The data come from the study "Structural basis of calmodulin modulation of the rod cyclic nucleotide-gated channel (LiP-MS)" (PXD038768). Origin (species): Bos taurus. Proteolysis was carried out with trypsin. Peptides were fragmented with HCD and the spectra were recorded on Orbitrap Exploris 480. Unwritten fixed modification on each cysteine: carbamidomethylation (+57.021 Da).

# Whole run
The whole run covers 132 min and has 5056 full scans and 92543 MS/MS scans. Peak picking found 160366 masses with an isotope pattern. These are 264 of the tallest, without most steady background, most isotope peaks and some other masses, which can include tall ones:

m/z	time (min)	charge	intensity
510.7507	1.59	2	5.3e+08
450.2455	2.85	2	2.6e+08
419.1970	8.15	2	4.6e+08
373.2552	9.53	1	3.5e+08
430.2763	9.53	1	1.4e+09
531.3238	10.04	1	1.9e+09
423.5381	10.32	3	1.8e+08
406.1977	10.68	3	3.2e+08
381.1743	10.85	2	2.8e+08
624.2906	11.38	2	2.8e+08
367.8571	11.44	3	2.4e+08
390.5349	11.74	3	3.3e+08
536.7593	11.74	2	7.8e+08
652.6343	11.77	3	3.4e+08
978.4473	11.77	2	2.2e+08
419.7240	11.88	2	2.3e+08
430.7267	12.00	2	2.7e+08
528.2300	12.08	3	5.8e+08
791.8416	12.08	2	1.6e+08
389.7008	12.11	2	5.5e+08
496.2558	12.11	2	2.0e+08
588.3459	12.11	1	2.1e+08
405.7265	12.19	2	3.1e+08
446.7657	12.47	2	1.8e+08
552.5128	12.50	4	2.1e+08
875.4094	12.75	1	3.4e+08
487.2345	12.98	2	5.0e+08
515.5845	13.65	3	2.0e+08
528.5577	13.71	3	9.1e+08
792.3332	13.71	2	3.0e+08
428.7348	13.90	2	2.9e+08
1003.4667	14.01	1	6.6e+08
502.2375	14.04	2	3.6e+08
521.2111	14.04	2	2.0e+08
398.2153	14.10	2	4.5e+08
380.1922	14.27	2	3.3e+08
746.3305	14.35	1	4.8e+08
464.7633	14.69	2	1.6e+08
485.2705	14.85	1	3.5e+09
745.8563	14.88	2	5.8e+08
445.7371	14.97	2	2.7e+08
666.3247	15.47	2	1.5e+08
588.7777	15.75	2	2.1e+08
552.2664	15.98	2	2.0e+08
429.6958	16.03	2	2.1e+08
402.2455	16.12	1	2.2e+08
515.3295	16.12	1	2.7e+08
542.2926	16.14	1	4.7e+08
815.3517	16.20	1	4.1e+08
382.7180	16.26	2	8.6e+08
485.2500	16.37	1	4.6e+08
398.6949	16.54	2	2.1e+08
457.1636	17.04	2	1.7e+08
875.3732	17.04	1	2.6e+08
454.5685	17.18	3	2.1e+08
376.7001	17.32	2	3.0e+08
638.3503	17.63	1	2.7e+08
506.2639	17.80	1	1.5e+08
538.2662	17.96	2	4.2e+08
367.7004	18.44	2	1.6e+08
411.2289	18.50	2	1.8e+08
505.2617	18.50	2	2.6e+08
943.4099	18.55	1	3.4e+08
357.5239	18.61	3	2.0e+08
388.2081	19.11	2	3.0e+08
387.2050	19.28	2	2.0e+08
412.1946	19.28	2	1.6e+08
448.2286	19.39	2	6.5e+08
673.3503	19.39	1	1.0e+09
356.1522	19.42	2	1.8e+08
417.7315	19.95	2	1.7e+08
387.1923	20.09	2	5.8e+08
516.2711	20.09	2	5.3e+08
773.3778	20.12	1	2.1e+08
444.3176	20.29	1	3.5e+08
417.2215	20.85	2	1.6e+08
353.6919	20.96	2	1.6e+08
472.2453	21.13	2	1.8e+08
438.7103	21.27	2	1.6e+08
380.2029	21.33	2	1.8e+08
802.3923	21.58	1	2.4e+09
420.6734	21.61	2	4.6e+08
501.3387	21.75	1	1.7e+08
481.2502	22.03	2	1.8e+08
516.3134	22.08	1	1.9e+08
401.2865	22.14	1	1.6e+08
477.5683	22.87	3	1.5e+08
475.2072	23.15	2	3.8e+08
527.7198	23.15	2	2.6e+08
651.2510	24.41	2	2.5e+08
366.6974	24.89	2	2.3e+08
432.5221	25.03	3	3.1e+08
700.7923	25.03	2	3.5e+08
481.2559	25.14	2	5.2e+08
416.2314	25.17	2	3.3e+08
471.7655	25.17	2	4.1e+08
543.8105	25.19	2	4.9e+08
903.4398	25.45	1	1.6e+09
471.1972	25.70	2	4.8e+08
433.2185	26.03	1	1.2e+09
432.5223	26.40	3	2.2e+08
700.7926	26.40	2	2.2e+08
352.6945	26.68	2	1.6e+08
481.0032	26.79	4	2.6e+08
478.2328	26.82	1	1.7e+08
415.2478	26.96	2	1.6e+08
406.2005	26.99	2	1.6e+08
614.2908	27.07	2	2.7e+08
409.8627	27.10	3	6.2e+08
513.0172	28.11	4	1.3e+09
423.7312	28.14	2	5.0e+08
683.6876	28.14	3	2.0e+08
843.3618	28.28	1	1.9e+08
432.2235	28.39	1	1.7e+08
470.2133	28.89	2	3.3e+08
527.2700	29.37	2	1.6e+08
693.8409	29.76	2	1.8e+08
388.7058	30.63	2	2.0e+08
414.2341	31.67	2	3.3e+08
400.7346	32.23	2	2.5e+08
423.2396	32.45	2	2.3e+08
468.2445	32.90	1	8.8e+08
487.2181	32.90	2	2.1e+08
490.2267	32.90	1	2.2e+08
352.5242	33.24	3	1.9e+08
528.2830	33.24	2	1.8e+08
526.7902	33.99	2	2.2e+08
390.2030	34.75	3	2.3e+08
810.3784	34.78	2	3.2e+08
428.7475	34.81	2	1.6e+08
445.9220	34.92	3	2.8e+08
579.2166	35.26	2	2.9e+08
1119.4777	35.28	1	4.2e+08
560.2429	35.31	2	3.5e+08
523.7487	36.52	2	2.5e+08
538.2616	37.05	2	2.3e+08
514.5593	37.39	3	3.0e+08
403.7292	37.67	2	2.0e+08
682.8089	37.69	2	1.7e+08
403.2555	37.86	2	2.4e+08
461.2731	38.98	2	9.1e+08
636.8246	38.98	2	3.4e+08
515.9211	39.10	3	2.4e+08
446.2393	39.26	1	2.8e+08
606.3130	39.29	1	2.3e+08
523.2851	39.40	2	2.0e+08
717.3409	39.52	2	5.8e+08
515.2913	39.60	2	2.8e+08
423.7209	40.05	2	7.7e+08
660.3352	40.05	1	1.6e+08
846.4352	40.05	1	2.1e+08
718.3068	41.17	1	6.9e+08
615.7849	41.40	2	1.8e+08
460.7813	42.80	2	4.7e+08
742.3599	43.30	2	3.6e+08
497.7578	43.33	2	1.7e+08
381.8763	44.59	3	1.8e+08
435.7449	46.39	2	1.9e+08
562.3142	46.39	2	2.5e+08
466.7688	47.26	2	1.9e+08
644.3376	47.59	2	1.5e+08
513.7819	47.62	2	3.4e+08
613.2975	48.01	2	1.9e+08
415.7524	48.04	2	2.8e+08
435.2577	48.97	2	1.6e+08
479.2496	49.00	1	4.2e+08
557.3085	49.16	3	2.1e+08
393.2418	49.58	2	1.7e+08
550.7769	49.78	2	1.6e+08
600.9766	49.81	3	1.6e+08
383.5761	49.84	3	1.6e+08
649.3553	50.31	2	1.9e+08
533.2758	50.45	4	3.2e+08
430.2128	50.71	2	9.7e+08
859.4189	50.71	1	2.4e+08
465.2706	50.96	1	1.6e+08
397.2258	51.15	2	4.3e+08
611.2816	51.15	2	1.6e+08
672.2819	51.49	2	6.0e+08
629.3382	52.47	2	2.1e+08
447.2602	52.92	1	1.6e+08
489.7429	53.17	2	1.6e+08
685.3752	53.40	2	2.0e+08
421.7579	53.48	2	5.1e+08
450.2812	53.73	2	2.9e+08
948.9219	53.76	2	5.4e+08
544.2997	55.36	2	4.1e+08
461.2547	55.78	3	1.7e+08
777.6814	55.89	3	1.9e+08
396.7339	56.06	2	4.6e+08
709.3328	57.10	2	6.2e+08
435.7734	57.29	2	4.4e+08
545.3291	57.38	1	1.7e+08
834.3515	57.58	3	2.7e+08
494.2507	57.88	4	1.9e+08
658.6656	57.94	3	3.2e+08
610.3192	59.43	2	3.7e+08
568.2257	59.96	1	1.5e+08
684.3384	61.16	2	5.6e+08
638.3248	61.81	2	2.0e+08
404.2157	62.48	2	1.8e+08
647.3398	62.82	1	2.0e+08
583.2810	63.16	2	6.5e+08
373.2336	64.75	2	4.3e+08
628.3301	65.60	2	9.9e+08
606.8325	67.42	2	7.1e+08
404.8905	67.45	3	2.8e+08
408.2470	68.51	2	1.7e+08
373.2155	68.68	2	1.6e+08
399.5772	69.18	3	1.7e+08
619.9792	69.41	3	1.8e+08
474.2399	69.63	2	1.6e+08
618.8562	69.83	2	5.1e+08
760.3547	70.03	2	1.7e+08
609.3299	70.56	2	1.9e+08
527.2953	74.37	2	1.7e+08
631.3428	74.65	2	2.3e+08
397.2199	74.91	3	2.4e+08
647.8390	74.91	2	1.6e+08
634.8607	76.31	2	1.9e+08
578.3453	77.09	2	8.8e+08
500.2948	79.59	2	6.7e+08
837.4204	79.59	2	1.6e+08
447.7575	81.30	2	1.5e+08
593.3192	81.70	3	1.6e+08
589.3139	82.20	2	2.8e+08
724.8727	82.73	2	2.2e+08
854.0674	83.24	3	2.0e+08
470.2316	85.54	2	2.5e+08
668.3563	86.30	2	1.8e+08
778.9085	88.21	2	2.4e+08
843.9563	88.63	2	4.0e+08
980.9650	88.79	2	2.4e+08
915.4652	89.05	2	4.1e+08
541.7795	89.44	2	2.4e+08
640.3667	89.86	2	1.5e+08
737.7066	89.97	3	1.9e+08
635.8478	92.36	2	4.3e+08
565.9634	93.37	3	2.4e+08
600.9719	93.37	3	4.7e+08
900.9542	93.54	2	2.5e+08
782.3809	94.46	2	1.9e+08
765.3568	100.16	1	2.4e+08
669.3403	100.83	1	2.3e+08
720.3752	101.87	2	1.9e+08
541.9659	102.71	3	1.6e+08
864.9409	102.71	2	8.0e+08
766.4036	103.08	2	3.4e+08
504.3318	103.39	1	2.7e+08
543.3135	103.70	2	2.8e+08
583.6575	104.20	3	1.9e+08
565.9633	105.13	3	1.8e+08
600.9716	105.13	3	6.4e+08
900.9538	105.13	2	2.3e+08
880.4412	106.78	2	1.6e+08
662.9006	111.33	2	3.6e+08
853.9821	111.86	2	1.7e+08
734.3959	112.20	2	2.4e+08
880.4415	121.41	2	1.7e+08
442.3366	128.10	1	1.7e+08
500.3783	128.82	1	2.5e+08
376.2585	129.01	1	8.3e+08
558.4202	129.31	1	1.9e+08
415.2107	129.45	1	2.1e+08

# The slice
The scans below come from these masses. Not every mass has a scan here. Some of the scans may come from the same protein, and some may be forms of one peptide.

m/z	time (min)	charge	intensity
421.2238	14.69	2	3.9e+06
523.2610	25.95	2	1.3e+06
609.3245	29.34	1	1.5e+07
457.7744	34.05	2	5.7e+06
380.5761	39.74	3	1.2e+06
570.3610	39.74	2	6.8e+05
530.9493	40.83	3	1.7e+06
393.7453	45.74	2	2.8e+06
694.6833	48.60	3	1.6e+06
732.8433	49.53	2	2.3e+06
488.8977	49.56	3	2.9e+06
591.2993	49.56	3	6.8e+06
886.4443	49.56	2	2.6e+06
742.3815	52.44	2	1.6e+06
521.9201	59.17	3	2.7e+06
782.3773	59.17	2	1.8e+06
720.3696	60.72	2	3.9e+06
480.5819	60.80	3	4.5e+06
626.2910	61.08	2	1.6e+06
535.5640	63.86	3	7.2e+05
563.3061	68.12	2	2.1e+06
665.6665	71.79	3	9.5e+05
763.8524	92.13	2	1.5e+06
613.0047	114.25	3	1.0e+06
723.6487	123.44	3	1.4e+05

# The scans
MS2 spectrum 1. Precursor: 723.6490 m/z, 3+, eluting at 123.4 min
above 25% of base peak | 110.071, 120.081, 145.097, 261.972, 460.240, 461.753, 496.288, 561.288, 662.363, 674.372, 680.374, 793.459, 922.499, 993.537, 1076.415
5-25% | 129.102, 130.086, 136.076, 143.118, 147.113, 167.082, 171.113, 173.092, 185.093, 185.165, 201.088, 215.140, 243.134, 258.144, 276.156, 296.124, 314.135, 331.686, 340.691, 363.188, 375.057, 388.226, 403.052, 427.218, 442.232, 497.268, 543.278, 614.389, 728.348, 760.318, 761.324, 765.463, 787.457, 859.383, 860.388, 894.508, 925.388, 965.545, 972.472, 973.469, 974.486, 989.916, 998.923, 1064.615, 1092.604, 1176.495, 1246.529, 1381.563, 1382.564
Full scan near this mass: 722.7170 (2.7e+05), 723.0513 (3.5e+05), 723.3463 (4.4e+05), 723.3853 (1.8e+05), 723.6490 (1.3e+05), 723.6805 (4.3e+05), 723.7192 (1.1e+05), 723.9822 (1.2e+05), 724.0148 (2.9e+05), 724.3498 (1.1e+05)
Hits: {"TAFDDAIAELDTLNEDSYK and a potassium ion in place of a proton (+37.956 Da), position not fixed by the fragments": "20%", "CSLCGEESFGTGSDHLREK": "15%", "another sequence or form": "65%"}
Another sequence also explains some of the peaks.
Protein: 14-3-3 protein gamma (YWHAG, P68252), if the peptide is right
Ions assigned (top candidate):
| m/z | ion |
|---|---|
| 120.081 | imm F |
| 129.102 | y1-H2O |
| 130.086 | y1-NH3 |
| 136.076 | imm Y |
| 145.097 | a2 |
| 147.113 | y1 |
| 173.092 | b2 |
| 925.388 | y16++ |
| 989.916 | y17-H2O++ |
| 998.923 | y17++ |

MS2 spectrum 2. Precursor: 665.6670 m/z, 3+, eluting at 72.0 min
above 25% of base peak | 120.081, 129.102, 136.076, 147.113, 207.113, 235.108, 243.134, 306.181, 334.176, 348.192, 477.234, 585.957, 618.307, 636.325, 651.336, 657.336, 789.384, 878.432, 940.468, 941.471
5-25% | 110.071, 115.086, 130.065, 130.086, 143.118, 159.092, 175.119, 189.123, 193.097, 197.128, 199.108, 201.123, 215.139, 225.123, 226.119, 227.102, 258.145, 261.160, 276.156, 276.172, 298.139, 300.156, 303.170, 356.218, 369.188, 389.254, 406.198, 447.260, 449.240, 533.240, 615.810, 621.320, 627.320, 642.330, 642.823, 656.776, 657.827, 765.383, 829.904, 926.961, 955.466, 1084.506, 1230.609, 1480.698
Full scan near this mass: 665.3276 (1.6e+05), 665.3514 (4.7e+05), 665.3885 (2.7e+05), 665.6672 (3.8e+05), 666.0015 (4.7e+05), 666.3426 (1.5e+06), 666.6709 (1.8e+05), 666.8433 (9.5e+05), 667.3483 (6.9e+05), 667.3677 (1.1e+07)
Hits: {"AAPPEAVEPVRDVSWDEK": "90%"}
Protein: G protein regulated inducer of neurite outgrowth 1 (GPRIN1, F1N748)
Ions assigned:
| m/z | ion |
|---|---|
| 115.086 | a2 |
| 129.102 | y1-H2O |
| 130.086 | y1-NH3 |
| 147.113 | y1 |
| 159.092 | imm W |
| 258.145 | y2-H2O |
| 276.156 | y2 |
| 298.139 | PEA internal |
| 300.156 | EAV internal |
| 585.957 | y15+++ |
| 615.810 | y10++ |
| 618.307 | y16+++ |
| 765.383 | b8 |
| 829.904 | y14++ |
| 878.432 | y15++ |
| 926.961 | y16++ |
| 1230.609 | y10 |

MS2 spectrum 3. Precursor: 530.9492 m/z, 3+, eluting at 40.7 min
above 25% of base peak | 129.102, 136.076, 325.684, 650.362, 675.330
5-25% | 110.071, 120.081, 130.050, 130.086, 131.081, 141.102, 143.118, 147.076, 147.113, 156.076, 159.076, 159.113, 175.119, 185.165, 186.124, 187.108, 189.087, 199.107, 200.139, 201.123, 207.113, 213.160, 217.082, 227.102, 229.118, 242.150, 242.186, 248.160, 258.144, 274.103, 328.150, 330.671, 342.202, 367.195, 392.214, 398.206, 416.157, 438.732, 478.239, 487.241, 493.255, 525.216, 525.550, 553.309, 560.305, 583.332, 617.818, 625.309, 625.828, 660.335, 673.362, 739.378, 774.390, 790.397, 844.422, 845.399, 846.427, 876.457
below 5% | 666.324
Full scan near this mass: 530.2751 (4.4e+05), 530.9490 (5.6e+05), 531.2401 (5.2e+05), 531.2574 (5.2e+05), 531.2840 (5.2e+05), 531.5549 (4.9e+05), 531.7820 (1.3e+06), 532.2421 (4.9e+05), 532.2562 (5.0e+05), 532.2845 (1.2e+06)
Hits: {"LKDDDRITLEGSTK": "99%"}
Protein: Sodium channel regulatory subunit beta-4 (SCN4B, Q08E08)
Ions assigned:
| m/z | ion |
|---|---|
| 129.102 | y1-H2O |
| 130.086 | y1-NH3 |
| 147.113 | y1 |
| 242.186 | b2 |
| 248.160 | y2 |
| 392.214 | y4 |
| 493.255 | y13+++ |
| 560.305 | y10++ |
| 617.818 | y11++ |
| 666.324 | y12-H2O++ |
| 675.330 | y12++ |
| 739.378 | y13++ |

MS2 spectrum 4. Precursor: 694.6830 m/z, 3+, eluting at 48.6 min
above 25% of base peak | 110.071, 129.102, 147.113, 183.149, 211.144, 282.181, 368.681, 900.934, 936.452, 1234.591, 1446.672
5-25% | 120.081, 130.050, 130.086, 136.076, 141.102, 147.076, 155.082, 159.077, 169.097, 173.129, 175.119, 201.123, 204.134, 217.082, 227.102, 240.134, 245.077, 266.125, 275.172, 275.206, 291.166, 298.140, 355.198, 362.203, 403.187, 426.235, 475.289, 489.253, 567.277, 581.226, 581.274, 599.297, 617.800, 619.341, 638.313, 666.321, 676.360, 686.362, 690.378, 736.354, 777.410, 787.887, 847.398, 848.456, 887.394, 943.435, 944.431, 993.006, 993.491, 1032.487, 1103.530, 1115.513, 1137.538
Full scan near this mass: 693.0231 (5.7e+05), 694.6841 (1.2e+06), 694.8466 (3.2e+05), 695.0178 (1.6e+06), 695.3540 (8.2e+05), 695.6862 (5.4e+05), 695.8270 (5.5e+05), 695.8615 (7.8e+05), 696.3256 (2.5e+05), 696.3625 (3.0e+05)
Hits: {"PLAPEKPDPGSSESAGSIASGK": "99%"}
Protein: G protein regulated inducer of neurite outgrowth 1 (GPRIN1, F1N748)
Ions assigned:
| m/z | ion |
|---|---|
| 129.102 | y1-H2O |
| 130.086 | y1-NH3 |
| 141.102 | AP-CO internal |
| 147.113 | y1 |
| 155.082 | PG internal |
| 159.077 | SA internal |
| 169.097 | AP internal |
| 173.129 | SI-CO internal |
| 183.149 | a2 |
| 201.123 | SI internal |
| 204.134 | y2 |
| 211.144 | b2 |
| 217.082 | SE internal |
| 227.102 | PE internal |
| 282.181 | b3 |
| 291.166 | y3 |
| 298.140 | APE internal |
| 355.198 | PEK internal |
| 362.203 | y4 |
| 426.235 | APEK internal |
| 475.289 | y5 |
| 567.277 | PEKPD internal |
| 617.800 | y14++ |
| 619.341 | y7 |
| 690.378 | y8 |
| 777.410 | y9 |
| 787.887 | y17++ |
| 848.456 | b8 |
| 900.934 | y19++ |
| 936.452 | y20++ |
| 993.491 | y11 |
| 1137.538 | y13 |
| 1234.591 | y14 |
| 1446.672 | y16 |

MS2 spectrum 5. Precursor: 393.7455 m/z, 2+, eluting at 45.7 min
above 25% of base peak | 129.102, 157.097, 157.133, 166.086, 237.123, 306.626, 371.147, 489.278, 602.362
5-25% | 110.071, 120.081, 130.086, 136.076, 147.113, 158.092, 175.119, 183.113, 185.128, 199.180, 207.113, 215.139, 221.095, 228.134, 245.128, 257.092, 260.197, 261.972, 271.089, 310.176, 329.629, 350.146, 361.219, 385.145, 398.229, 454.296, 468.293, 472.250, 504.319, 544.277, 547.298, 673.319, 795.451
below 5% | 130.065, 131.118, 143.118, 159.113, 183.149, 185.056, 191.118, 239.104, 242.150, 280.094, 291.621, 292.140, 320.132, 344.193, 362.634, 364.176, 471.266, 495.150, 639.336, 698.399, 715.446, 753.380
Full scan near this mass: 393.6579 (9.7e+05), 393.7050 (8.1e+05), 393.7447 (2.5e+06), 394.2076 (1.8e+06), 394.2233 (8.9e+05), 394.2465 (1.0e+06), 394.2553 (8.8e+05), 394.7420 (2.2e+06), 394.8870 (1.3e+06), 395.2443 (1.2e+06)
Hits: {"ALLQSVR": "90%"}
Protein: G protein regulated inducer of neurite outgrowth 1 (GPRIN1, F1N748)
Ions assigned:
| m/z | ion |
|---|---|
| 157.133 | a2 |
| 158.092 | y1-NH3 |
| 175.119 | y1 |
| 185.128 | b2 |
| 344.193 | y3-NH3 |
| 361.219 | y3 |
| 471.266 | y4-H2O |
| 472.250 | y4-NH3 |
| 489.278 | y4 |
| 602.362 | y5 |
| 715.446 | y6 |

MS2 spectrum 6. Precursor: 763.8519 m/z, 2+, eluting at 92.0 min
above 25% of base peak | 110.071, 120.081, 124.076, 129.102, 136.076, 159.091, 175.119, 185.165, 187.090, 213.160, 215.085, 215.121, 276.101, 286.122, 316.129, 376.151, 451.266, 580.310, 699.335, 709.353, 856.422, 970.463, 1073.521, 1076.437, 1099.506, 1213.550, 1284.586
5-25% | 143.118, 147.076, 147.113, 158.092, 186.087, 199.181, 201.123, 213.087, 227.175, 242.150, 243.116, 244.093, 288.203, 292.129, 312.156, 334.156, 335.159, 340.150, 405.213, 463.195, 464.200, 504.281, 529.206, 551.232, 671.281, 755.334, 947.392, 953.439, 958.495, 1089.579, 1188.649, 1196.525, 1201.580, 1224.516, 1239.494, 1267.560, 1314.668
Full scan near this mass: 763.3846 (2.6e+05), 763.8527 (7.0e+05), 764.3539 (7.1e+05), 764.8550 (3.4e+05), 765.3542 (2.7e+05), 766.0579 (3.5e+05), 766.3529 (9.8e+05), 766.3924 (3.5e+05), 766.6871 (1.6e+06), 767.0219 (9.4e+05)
Hits: no reliable match

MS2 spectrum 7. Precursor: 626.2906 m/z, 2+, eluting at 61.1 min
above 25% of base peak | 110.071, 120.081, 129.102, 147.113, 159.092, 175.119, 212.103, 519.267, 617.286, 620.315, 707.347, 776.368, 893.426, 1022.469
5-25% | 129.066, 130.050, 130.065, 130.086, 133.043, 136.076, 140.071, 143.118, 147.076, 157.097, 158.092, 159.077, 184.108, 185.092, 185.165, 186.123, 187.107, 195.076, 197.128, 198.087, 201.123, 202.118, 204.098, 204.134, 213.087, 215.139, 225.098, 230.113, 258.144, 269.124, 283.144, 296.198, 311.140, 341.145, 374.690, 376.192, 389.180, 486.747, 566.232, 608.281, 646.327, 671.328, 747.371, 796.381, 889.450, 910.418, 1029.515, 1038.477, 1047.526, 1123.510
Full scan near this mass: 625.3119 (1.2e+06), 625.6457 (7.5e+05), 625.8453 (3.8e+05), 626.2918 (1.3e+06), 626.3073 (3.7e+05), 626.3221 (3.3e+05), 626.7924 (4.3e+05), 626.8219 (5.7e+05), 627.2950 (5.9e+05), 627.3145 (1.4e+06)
Hits: {"QTEWSTGTWR": "99%"}
Protein: Secretory carrier-associated membrane protein 4 (SCAMP4, Q58DF6)
Ions assigned:
| m/z | ion |
|---|---|
| 158.092 | y1-NH3 |
| 159.092 | imm W |
| 175.119 | y1 |
| 202.118 | a2 |
| 212.103 | b2-H2O |
| 213.087 | b2-NH3 |
| 230.113 | b2 |
| 341.145 | b3-H2O |
| 519.267 | y4 |
| 617.286 | precursor-H2O++ |
| 620.315 | y5 |
| 707.347 | y6 |
| 893.426 | y7 |
| 1022.469 | y8 |
| 1123.510 | y9 |

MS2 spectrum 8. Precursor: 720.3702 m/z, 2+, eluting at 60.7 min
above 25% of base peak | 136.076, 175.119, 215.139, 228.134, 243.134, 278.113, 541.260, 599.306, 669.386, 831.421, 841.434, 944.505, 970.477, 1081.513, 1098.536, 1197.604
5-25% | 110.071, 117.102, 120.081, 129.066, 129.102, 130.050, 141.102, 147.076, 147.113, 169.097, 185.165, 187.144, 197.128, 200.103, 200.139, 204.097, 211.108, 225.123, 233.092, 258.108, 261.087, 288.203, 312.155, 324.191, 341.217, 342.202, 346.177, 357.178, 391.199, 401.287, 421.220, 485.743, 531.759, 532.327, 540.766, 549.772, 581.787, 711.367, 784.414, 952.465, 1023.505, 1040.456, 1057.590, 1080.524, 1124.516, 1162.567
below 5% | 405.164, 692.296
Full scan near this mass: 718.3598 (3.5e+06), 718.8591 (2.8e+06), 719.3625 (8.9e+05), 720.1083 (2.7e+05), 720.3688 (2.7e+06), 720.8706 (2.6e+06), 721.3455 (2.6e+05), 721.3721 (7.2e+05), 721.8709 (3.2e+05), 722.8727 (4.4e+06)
Hits: {"EIVQEGDHMIIR": "99%"}
Protein: Retinol-binding protein 1 (RBP1, P02694)
Ions assigned:
| m/z | ion |
|---|---|
| 110.071 | imm H |
| 175.119 | y1 |
| 200.139 | VQ-CO internal |
| 215.139 | a2 |
| 225.123 | b2-H2O |
| 228.134 | VQ internal |
| 243.134 | b2 |
| 258.108 | QE internal |
| 288.203 | y2 |
| 324.191 | b3-H2O |
| 341.217 | IVQ internal |
| 342.202 | b3 |
| 357.178 | VQE internal |
| 401.287 | y3 |
| 421.220 | y7++ |
| 485.743 | y8++ |
| 532.327 | y4 |
| 540.766 | y9-H2O++ |
| 541.260 | y9-NH3++ |
| 549.772 | y9++ |
| 599.306 | b5 |
| 669.386 | y5 |
| 711.367 | precursor-H2O++ |
| 784.414 | y6 |
| 841.434 | y7 |
| 952.465 | y8-H2O |
| 970.477 | y8 |
| 1080.524 | y9-H2O |
| 1081.513 | y9-NH3 |
| 1098.536 | y9 |
| 1197.604 | y10 |

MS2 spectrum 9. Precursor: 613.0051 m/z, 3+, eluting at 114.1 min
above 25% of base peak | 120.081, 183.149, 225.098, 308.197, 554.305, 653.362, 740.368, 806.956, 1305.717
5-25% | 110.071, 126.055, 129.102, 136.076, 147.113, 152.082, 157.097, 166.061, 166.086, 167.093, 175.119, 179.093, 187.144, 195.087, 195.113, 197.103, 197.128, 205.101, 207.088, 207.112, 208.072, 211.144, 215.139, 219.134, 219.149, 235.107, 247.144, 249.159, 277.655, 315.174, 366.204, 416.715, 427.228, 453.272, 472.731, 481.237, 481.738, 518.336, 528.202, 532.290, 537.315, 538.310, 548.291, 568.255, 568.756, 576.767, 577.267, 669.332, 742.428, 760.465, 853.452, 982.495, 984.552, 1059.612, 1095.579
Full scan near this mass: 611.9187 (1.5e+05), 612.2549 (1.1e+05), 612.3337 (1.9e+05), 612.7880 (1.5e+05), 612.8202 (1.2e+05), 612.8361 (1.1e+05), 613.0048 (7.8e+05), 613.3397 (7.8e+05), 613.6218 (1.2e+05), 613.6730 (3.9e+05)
Hits: {"SHPPIPILELADHIER": "99%"}
Protein: Receptor-type tyrosine-protein phosphatase delta (PTPRD, A0A3Q1LUB1)
Ions assigned:
| m/z | ion |
|---|---|
| 110.071 | imm H |
| 175.119 | y1 |
| 183.149 | PI-CO internal |
| 195.113 | PP internal |
| 197.103 | a2 |
| 207.088 | b2-H2O |
| 211.144 | PI internal |
| 225.098 | b2 |
| 277.655 | y4++ |
| 308.197 | PPI internal |
| 315.174 | b6++ |
| 427.228 | y7++ |
| 453.272 | PILE internal |
| 518.336 | PPIPI internal |
| 532.290 | b5 |
| 538.310 | y14+++ |
| 548.291 | y9++ |
| 554.305 | y4 |
| 653.362 | y11++ |
| 669.332 | y5 |
| 740.368 | y6 |
| 742.428 | b7 |
| 806.956 | y14++ |
| 853.452 | y7 |
| 982.495 | y8 |
| 984.552 | b9 |
| 1095.579 | y9 |
| 1305.717 | y11 |

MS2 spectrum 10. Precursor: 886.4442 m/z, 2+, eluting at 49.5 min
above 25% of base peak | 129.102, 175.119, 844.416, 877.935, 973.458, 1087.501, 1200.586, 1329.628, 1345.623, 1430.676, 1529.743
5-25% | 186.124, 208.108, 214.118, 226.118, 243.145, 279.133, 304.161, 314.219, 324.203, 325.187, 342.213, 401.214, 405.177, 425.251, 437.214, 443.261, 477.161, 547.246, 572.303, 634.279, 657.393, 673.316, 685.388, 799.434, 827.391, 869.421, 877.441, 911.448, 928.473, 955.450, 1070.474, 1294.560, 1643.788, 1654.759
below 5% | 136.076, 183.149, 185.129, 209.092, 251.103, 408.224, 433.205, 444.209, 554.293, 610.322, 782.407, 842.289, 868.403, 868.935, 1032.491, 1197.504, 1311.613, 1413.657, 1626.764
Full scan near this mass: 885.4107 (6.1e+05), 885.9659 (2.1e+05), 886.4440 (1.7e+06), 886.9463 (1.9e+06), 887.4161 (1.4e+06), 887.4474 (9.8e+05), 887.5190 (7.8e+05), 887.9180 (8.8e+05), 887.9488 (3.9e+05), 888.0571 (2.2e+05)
Hits: {"KNVTELNEPLSNEER": "99%"}
Protein: 14-3-3 protein gamma (YWHAG, P68252)
Ions assigned:
| m/z | ion |
|---|---|
| 175.119 | y1 |
| 186.124 | NV-CO internal |
| 214.118 | NV internal |
| 226.118 | b2-NH3 |
| 243.145 | b2 |
| 304.161 | y2 |
| 314.219 | a3 |
| 324.203 | b3-H2O |
| 325.187 | b3-NH3 |
| 342.213 | b3 |
| 425.251 | b4-H2O |
| 433.205 | y3 |
| 443.261 | b4 |
| 444.209 | NVTE internal |
| 547.246 | y4 |
| 554.293 | b5-H2O |
| 572.303 | b5 |
| 634.279 | y5 |
| 657.393 | a6 |
| 685.388 | b6 |
| 782.407 | b7-NH3 |
| 799.434 | b7 |
| 827.391 | y7-NH3 |
| 844.416 | y7 |
| 877.441 | precursor-H2O++ |
| 877.935 | precursor-NH3++ |
| 911.448 | b8-NH3 |
| 928.473 | b8 |
| 955.450 | y8-H2O |
| 973.458 | y8 |
| 1070.474 | y9-NH3 |
| 1087.501 | y9 |
| 1200.586 | y10 |
| 1311.613 | y11-H2O |
| 1329.628 | y11 |
| 1413.657 | y12-NH3 |
| 1430.676 | y12 |
| 1529.743 | y13 |
| 1626.764 | y14-NH3 |
| 1643.788 | y14 |

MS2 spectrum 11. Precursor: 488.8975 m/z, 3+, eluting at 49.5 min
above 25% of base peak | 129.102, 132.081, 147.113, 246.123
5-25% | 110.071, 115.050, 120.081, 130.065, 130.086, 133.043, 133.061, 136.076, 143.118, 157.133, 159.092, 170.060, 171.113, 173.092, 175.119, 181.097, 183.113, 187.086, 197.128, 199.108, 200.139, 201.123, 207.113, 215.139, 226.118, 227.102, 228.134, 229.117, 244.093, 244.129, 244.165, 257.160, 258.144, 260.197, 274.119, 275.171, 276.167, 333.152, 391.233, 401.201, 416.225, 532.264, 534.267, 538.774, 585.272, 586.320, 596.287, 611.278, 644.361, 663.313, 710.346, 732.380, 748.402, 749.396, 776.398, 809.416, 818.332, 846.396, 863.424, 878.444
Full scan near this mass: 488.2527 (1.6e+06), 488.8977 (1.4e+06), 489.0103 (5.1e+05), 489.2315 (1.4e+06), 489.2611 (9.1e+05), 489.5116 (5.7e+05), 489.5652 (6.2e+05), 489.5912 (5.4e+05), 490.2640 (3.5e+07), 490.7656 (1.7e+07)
Hits: {"SWDGDKLECVQK": "99%"}
Protein: Retinol-binding protein 1 (RBP1, P02694)
Ions assigned:
| m/z | ion |
|---|---|
| 129.102 | y1-H2O |
| 130.086 | y1-NH3 |
| 133.043 | imm C(cam) |
| 147.113 | y1 |
| 159.092 | imm W |
| 246.123 | a2 |
| 257.160 | y2-H2O |
| 258.144 | y2-NH3 |
| 274.119 | b2 |
| 275.171 | y2 |
| 534.267 | y4 |
| 538.774 | y9++ |
| 596.287 | y10++ |
| 663.313 | y5 |
| 776.398 | y6 |

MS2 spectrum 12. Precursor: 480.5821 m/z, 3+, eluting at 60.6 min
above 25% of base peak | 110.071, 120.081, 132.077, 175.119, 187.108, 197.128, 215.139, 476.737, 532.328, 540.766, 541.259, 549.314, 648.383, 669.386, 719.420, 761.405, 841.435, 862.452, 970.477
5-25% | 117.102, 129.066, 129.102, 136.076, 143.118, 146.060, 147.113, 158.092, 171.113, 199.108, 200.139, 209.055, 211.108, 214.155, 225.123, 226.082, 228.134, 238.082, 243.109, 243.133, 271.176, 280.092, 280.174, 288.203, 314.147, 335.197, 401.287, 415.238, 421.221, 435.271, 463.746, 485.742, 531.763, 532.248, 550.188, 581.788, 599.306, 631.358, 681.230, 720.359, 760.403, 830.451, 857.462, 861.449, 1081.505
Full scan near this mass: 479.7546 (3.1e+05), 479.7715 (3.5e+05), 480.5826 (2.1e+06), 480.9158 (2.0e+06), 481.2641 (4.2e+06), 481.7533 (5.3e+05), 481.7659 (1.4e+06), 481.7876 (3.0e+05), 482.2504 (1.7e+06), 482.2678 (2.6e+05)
The same neutral mass as scan 8, in a different charge state and at about the same time. Shared peaks include scan 8's y2, y3, y4, y5, y7, y7++, y8 and y8++.
Hits: {"EIVQEGDHMIIR": "99%"}
Protein: Retinol-binding protein 1 (RBP1, P02694)
Ions assigned:
| m/z | ion |
|---|---|
| 110.071 | imm H |
| 158.092 | y1-NH3 |
| 175.119 | y1 |
| 200.139 | VQ-CO internal |
| 215.139 | a2 |
| 225.123 | b2-H2O |
| 228.134 | VQ internal |
| 243.133 | b2 |
| 271.176 | y2-NH3 |
| 288.203 | y2 |
| 335.197 | y5++ |
| 401.287 | y3 |
| 421.221 | y7++ |
| 476.737 | y8-H2O++ |
| 485.742 | y8++ |
| 532.328 | y4 |
| 540.766 | y9-H2O++ |
| 541.259 | y9-NH3++ |
| 599.306 | b5 |
| 669.386 | y5 |
| 841.435 | y7 |
| 970.477 | y8 |
| 1081.505 | y9-NH3 |
Probably mixed in: NQAVNFLR, 2+, precursor 481.26. Ions: b2 243.109, b3 314.147, y3 435.271, y4 549.314, y5 648.383, y6 719.420

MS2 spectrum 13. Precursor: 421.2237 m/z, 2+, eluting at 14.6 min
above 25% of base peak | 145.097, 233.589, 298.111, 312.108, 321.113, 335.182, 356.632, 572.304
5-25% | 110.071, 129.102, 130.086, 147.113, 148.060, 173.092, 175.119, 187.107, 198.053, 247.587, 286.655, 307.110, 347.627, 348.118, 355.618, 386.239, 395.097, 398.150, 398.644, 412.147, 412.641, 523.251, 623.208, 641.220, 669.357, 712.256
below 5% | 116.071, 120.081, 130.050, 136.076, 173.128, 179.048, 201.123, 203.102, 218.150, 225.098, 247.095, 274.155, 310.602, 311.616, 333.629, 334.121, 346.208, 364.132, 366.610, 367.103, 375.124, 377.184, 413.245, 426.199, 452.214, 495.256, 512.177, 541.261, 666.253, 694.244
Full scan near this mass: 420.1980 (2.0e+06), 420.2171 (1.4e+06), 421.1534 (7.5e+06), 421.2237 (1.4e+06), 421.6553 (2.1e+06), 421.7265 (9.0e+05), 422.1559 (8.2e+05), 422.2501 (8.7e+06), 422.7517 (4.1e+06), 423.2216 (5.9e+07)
Hits: {"TAPPEGAAK": "98%"}
Protein: G protein regulated inducer of neurite outgrowth 1 (GPRIN1, F1N748)
Ions assigned:
| m/z | ion |
|---|---|
| 129.102 | y1-H2O |
| 130.086 | y1-NH3 |
| 145.097 | a2 |
| 147.113 | y1 |
| 173.092 | b2 |
| 201.123 | y2-NH3 |
| 218.150 | y2 |
| 286.655 | y6++ |
| 335.182 | y7++ |
| 346.208 | y4 |
| 426.199 | PEGAA internal |
| 452.214 | PPEGA internal |
| 523.251 | PPEGAA internal |
| 572.304 | y6 |
| 669.357 | y7 |

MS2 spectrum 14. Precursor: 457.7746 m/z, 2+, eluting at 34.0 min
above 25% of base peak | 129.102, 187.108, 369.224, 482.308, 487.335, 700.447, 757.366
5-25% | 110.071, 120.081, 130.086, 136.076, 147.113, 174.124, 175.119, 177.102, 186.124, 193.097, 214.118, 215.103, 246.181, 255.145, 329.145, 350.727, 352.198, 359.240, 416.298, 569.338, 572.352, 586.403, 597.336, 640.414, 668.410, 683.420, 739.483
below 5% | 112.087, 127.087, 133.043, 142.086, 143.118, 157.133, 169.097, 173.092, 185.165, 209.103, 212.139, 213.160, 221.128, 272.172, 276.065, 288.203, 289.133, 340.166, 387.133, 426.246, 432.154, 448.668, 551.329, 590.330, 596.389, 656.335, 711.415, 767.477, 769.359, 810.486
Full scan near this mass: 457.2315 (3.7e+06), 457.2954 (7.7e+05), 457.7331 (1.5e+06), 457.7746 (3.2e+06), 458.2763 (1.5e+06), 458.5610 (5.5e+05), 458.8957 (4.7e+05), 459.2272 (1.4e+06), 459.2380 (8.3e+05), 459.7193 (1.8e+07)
Hits: {"DVNVALRK": "99%"}
Protein: Retinol-binding protein 1 (RBP1, P02694)
Ions assigned:
| m/z | ion |
|---|---|
| 112.087 | imm R-NH3 |
| 129.102 | y1-H2O |
| 130.086 | y1-NH3 |
| 147.113 | y1 |
| 187.108 | a2 |
| 215.103 | b2 |
| 329.145 | b3 |
| 350.727 | y6++ |
| 416.298 | y3 |
| 487.335 | y4 |
| 586.403 | y5 |
| 683.420 | y6-NH3 |
| 700.447 | y6 |

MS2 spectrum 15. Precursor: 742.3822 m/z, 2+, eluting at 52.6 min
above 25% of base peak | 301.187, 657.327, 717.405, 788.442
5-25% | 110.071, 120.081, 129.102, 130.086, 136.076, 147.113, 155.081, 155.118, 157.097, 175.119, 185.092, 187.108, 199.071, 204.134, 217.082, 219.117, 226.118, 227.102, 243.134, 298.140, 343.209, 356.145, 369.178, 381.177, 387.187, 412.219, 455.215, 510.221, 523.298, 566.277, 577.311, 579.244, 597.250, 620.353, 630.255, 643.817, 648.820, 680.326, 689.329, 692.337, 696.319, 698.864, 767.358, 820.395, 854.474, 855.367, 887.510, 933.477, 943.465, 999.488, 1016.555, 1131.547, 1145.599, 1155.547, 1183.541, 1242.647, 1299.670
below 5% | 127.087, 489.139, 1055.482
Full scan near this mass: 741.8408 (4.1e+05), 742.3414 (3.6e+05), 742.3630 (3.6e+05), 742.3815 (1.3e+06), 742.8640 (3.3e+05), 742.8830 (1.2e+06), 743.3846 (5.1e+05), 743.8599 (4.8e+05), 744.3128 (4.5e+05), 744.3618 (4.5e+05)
Hits: {"SPGPEEVAPPPPGPR": "99%"}
Protein: G protein regulated inducer of neurite outgrowth 1 (GPRIN1, F1N748)
Ions assigned:
| m/z | ion |
|---|---|
| 127.087 | PG-CO internal |
| 155.081 | PG internal |
| 157.097 | a2 |
| 175.119 | y1 |
| 185.092 | b2 |
| 227.102 | PE internal |
| 356.145 | PEE internal |
| 381.177 | PGPE internal |
| 455.215 | PEEV internal |
| 510.221 | PGPEE internal |
| 523.298 | y5 |
| 579.244 | b6-H2O |
| 597.250 | b6 |
| 620.353 | y6 |
| 696.319 | b7 |
| 698.864 | y14++ |
| 717.405 | y7 |
| 767.358 | b8 |
| 788.442 | y8 |
| 887.510 | y9 |
| 1016.555 | y10 |
| 1145.599 | y11 |
| 1242.647 | y12 |
| 1299.670 | y13 |

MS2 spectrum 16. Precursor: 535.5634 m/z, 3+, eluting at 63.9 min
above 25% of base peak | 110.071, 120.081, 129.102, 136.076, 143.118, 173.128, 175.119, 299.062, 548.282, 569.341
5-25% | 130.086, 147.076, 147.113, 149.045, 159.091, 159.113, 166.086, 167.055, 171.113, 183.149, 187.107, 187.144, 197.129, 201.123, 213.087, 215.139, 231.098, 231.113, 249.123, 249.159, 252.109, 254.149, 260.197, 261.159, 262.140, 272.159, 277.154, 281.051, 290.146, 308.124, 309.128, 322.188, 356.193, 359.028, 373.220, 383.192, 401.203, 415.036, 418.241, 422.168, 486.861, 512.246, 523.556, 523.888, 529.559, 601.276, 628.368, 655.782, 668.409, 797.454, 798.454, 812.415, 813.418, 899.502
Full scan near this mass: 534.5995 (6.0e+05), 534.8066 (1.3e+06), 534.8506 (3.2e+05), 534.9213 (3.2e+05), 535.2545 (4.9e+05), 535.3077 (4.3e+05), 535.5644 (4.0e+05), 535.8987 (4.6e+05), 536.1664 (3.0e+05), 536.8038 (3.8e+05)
Hits: not identified

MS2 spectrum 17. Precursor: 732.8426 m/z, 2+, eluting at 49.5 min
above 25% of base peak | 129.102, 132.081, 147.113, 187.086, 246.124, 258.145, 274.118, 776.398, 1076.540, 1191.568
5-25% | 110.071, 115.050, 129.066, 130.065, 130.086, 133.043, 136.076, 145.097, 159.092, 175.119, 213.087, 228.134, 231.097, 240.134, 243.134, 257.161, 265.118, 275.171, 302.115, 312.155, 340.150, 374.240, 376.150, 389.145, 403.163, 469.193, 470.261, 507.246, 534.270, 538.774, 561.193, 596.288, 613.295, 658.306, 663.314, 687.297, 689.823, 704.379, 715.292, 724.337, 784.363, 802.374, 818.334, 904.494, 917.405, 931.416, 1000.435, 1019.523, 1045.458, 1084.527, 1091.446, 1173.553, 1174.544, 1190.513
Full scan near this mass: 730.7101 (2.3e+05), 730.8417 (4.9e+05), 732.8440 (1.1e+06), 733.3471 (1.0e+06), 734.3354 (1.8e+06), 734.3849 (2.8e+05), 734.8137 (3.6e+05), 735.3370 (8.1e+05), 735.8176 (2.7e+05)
Same neutral mass as scan 11, at another charge and at about the same time. Shared peaks include scan 11's b2, y1, y2, y4, y5, y6, y9++ and y10++.
Hits: {"SWDGDKLECVQK": "99%"}
Protein: Retinol-binding protein 1 (RBP1, P02694)
Ions assigned:
| m/z | ion |
|---|---|
| 129.102 | y1-H2O |
| 130.086 | y1-NH3 |
| 133.043 | imm C(cam) |
| 147.113 | y1 |
| 159.092 | imm W |
| 228.134 | VQ internal |
| 243.134 | LE internal |
| 246.124 | a2 |
| 257.161 | y2-H2O |
| 258.145 | y2-NH3 |
| 274.118 | b2 |
| 275.171 | y2 |
| 302.115 | WD internal |
| 374.240 | y3 |
| 389.145 | b3 |
| 403.163 | LEC internal |
| 534.270 | y4 |
| 538.774 | y9++ |
| 561.193 | b5 |
| 596.288 | y10++ |
| 663.314 | y5 |
| 776.398 | y6 |
| 784.363 | b7-H2O |
| 802.374 | b7 |
| 904.494 | y7 |
| 931.416 | b8 |
| 1019.523 | y8 |
| 1076.540 | y9 |
| 1091.446 | b9 |
| 1173.553 | y10-H2O |
| 1174.544 | y10-NH3 |
| 1190.513 | b10 |
| 1191.568 | y10 |

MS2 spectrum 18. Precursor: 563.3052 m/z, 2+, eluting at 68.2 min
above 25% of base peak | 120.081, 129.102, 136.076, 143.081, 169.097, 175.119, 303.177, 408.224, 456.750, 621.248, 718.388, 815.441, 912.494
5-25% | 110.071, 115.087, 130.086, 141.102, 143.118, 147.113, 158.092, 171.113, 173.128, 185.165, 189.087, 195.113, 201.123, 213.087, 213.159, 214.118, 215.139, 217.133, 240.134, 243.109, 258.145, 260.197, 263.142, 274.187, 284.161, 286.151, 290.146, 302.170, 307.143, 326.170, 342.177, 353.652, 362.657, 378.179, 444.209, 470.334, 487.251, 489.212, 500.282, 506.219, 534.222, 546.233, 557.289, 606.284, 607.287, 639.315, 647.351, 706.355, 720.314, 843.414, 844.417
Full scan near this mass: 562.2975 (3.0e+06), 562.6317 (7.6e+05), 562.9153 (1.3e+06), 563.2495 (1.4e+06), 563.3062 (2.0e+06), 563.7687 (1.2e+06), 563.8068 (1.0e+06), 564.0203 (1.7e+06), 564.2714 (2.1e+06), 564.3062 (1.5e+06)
Hits: {"AAAPPAFPEVR": "99%"}
Protein: G protein regulated inducer of neurite outgrowth 1 (GPRIN1, F1N748)
Ions assigned:
| m/z | ion |
|---|---|
| 115.087 | a2 |
| 120.081 | imm F |
| 141.102 | AP-CO internal |
| 143.081 | b2 |
| 158.092 | y1-NH3 |
| 169.097 | AP internal |
| 175.119 | y1 |
| 195.113 | PP internal |
| 214.118 | b3 |
| 240.134 | AAP internal |
| 274.187 | y2 |
| 326.170 | PEV internal |
| 408.224 | b5 |
| 456.750 | y8++ |
| 500.282 | y4 |
| 639.315 | PPAFPE internal |
| 647.351 | y5 |
| 718.388 | y6 |
| 815.441 | y7 |
| 912.494 | y8 |

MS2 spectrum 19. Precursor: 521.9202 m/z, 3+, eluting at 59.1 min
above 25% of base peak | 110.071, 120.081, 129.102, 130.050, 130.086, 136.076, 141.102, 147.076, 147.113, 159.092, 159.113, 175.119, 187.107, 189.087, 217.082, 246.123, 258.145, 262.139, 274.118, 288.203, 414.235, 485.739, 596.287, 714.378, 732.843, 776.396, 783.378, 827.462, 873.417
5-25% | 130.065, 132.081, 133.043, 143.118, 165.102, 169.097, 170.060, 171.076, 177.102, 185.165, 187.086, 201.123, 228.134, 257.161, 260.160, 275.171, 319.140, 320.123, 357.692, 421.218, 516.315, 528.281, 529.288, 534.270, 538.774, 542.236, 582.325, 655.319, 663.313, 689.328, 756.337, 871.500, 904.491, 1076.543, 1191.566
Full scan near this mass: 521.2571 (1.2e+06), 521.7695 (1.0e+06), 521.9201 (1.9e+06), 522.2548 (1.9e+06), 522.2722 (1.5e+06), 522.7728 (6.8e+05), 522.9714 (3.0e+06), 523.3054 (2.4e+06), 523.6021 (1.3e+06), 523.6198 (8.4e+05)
Against scan 11, this peptide measures about 99.07 Da heavier. The peaks in common include scan 11's y1, y2, y4, y5, y6, y9++ and y10++.
Hits: {"VSWDGDKLECVQK": "99%"}
Protein: Retinol-binding protein 1 (RBP1, P02694)
Ions assigned:
| m/z | ion |
|---|---|
| 129.102 | y1-H2O |
| 130.086 | y1-NH3 |
| 133.043 | imm C(cam) |
| 147.113 | y1 |
| 159.092 | imm W |
| 159.113 | a2 |
| 169.097 | b2-H2O |
| 187.107 | b2 |
| 257.161 | y2-H2O |
| 258.145 | y2-NH3 |
| 275.171 | y2 |
| 414.235 | GDKL internal |
| 534.270 | y4 |
| 538.774 | y9++ |
| 596.287 | y10++ |
| 663.313 | y5 |
| 689.328 | y11++ |
| 732.843 | y12++ |
| 776.396 | y6 |
| 904.491 | y7 |
| 1076.543 | y9 |
| 1191.566 | y10 |

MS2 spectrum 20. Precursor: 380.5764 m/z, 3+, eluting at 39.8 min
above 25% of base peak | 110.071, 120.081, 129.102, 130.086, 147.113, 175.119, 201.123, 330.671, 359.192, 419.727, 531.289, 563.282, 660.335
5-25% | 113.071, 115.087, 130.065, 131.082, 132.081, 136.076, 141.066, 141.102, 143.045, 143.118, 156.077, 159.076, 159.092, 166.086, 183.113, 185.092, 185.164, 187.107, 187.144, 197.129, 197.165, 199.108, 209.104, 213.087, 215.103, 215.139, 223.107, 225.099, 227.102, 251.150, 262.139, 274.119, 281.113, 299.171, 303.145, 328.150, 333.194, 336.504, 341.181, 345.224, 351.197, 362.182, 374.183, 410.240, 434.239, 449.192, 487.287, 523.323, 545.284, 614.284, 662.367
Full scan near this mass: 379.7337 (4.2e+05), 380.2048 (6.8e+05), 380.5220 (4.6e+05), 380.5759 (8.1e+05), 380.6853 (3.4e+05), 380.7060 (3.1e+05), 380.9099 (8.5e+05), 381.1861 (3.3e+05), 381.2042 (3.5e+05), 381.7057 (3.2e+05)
Hits: {"KIANLLKPDK": "90%"}
Protein: Retinol-binding protein 1 (RBP1, P02694)
Ions assigned:
| m/z | ion |
|---|---|
| 129.102 | y1-H2O |
| 130.086 | y1-NH3 |
| 147.113 | y1 |
| 262.139 | y2 |
| 341.181 | y3-H2O |
| 359.192 | y3 |
| 410.240 | b4-NH3 |
| 487.287 | y4 |
| 523.323 | b5-NH3 |

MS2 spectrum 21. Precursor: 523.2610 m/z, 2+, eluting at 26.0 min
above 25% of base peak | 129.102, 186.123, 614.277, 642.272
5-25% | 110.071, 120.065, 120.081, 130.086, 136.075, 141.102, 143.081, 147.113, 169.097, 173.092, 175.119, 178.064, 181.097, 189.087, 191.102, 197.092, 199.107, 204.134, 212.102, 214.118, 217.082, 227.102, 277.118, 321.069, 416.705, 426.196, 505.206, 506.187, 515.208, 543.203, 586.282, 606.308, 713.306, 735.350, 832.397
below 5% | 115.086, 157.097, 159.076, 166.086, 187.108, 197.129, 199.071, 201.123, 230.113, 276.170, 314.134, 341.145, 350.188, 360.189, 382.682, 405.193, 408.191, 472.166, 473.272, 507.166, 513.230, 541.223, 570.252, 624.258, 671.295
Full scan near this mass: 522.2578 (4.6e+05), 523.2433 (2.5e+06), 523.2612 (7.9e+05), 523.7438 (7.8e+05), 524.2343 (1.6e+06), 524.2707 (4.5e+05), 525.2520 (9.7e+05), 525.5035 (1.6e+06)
Hits: {"VNPESSGKID": "98%"}
Protein: G protein regulated inducer of neurite outgrowth 1 (GPRIN1, F1N748)
Ions assigned:
| m/z | ion |
|---|---|
| 186.123 | a2 |
| 197.092 | b2-NH3 |
| 214.118 | b2 |
| 314.134 | PES internal |
| 341.145 | NPE internal |
| 360.189 | SSGK internal |
| 408.191 | y8-NH3++ |
| 416.705 | y8++ |
| 586.282 | a6 |
| 606.308 | y6 |
| 614.277 | b6 |
| 671.295 | b7 |
| 735.350 | y7 |
| 832.397 | y8 |

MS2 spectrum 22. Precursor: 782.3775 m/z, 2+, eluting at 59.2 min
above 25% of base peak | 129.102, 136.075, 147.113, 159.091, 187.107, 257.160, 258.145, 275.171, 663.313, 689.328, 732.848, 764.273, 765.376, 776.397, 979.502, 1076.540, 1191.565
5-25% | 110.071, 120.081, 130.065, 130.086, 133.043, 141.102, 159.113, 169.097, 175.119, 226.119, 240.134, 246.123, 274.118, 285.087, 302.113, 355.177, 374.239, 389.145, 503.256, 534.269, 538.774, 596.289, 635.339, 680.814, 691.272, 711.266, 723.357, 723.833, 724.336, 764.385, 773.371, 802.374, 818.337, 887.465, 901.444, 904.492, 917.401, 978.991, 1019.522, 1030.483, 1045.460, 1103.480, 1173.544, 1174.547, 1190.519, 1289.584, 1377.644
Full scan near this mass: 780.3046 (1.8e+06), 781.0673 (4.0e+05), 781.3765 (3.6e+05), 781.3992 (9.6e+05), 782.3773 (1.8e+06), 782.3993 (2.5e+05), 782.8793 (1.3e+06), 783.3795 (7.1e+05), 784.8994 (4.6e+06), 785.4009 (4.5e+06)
The same neutral mass as scan 19, in a different charge state and at about the same time. Recurring here: scan 19's y6, y7, y9, y9++, y10, y10++, y11++ and y12++.
Hits: {"VSWDGDKLECVQK": "99%"}
Protein: Retinol-binding protein 1 (RBP1, P02694)
Ions assigned:
| m/z | ion |
|---|---|
| 129.102 | y1-H2O |
| 130.086 | y1-NH3 |
| 133.043 | imm C(cam) |
| 147.113 | y1 |
| 159.091 | imm W |
| 159.113 | a2 |
| 169.097 | b2-H2O |
| 187.107 | b2 |
| 246.123 | SW-CO internal |
| 257.160 | y2-H2O |
| 258.145 | y2-NH3 |
| 274.118 | SW internal |
| 275.171 | y2 |
| 302.113 | WD internal |
| 355.177 | b3-H2O |
| 374.239 | y3 |
| 389.145 | SWD internal |
| 534.269 | y4 |
| 538.774 | y9++ |
| 596.289 | y10++ |
| 663.313 | y5 |
| 680.814 | y11-NH3++ |
| 689.328 | y11++ |
| 723.833 | y12-H2O++ |
| 724.336 | y12-NH3++ |
| 732.848 | y12++ |
| 773.371 | precursor-H2O++ |
| 776.397 | y6 |
| 887.465 | y7-NH3 |
| 901.444 | b8 |
| 904.492 | y7 |
| 1019.522 | y8 |
| 1030.483 | b9 |
| 1076.540 | y9 |
| 1174.547 | y10-NH3 |
| 1190.519 | b10 |
| 1191.565 | y10 |
| 1289.584 | b11 |
| 1377.644 | y11 |

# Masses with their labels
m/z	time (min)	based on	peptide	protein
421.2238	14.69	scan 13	TAPPEGAAK	GPRIN1
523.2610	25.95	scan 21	VNPESSGKID	GPRIN1
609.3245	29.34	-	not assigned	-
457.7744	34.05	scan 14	DVNVALRK	RBP1
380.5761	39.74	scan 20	KIANLLKPDK	RBP1
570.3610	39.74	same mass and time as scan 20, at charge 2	KIANLLKPDK	RBP1
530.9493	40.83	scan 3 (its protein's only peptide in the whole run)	LKDDDRITLEGSTK	SCN4B (rests on one peptide)
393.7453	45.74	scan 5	ALLQSVR	GPRIN1
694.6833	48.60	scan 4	PLAPEKPDPGSSESAGSIASGK	GPRIN1
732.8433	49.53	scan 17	SWDGDKLECVQK	RBP1
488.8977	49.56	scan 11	SWDGDKLECVQK	RBP1
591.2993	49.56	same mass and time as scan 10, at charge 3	KNVTELNEPLSNEER	YWHAG
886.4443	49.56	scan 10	KNVTELNEPLSNEER	YWHAG
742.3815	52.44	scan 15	SPGPEEVAPPPPGPR	GPRIN1
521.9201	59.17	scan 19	VSWDGDKLECVQK	RBP1
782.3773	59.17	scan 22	VSWDGDKLECVQK	RBP1
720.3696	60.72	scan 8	EIVQEGDHMIIR	RBP1
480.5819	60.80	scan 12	EIVQEGDHMIIR	RBP1
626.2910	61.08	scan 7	QTEWSTGTWR	SCAMP4
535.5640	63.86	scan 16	not assigned	-
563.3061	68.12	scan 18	AAAPPAFPEVR	GPRIN1
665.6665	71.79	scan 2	AAPPEAVEPVRDVSWDEK	GPRIN1
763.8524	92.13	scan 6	not assigned	-
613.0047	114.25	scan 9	SHPPIPILELADHIER	PTPRD
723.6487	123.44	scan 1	TAFDDAIAELDTLNEDSYK with a potassium ion in place of a proton (+37.956 Da); the site is not settled (only a guess)	YWHAG, if the peptide is right

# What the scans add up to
- Scans 2, 4, 5, 13, 15, 18 and 21: 7 peptides of G protein regulated inducer of neurite outgrowth 1 (GPRIN1, F1N748). These scans cover residues 454-463, 623-644, 726-740, 834-844, 855-872, 928-936 and 944-950 of its 963 residues.
- Scans 8, 11, 12, 14, 17, 19, 20 and 22: 5 peptides of Retinol-binding protein 1 (RBP1, P02694). These scans cover residues 25-53 and 87-99 of its 135 residues.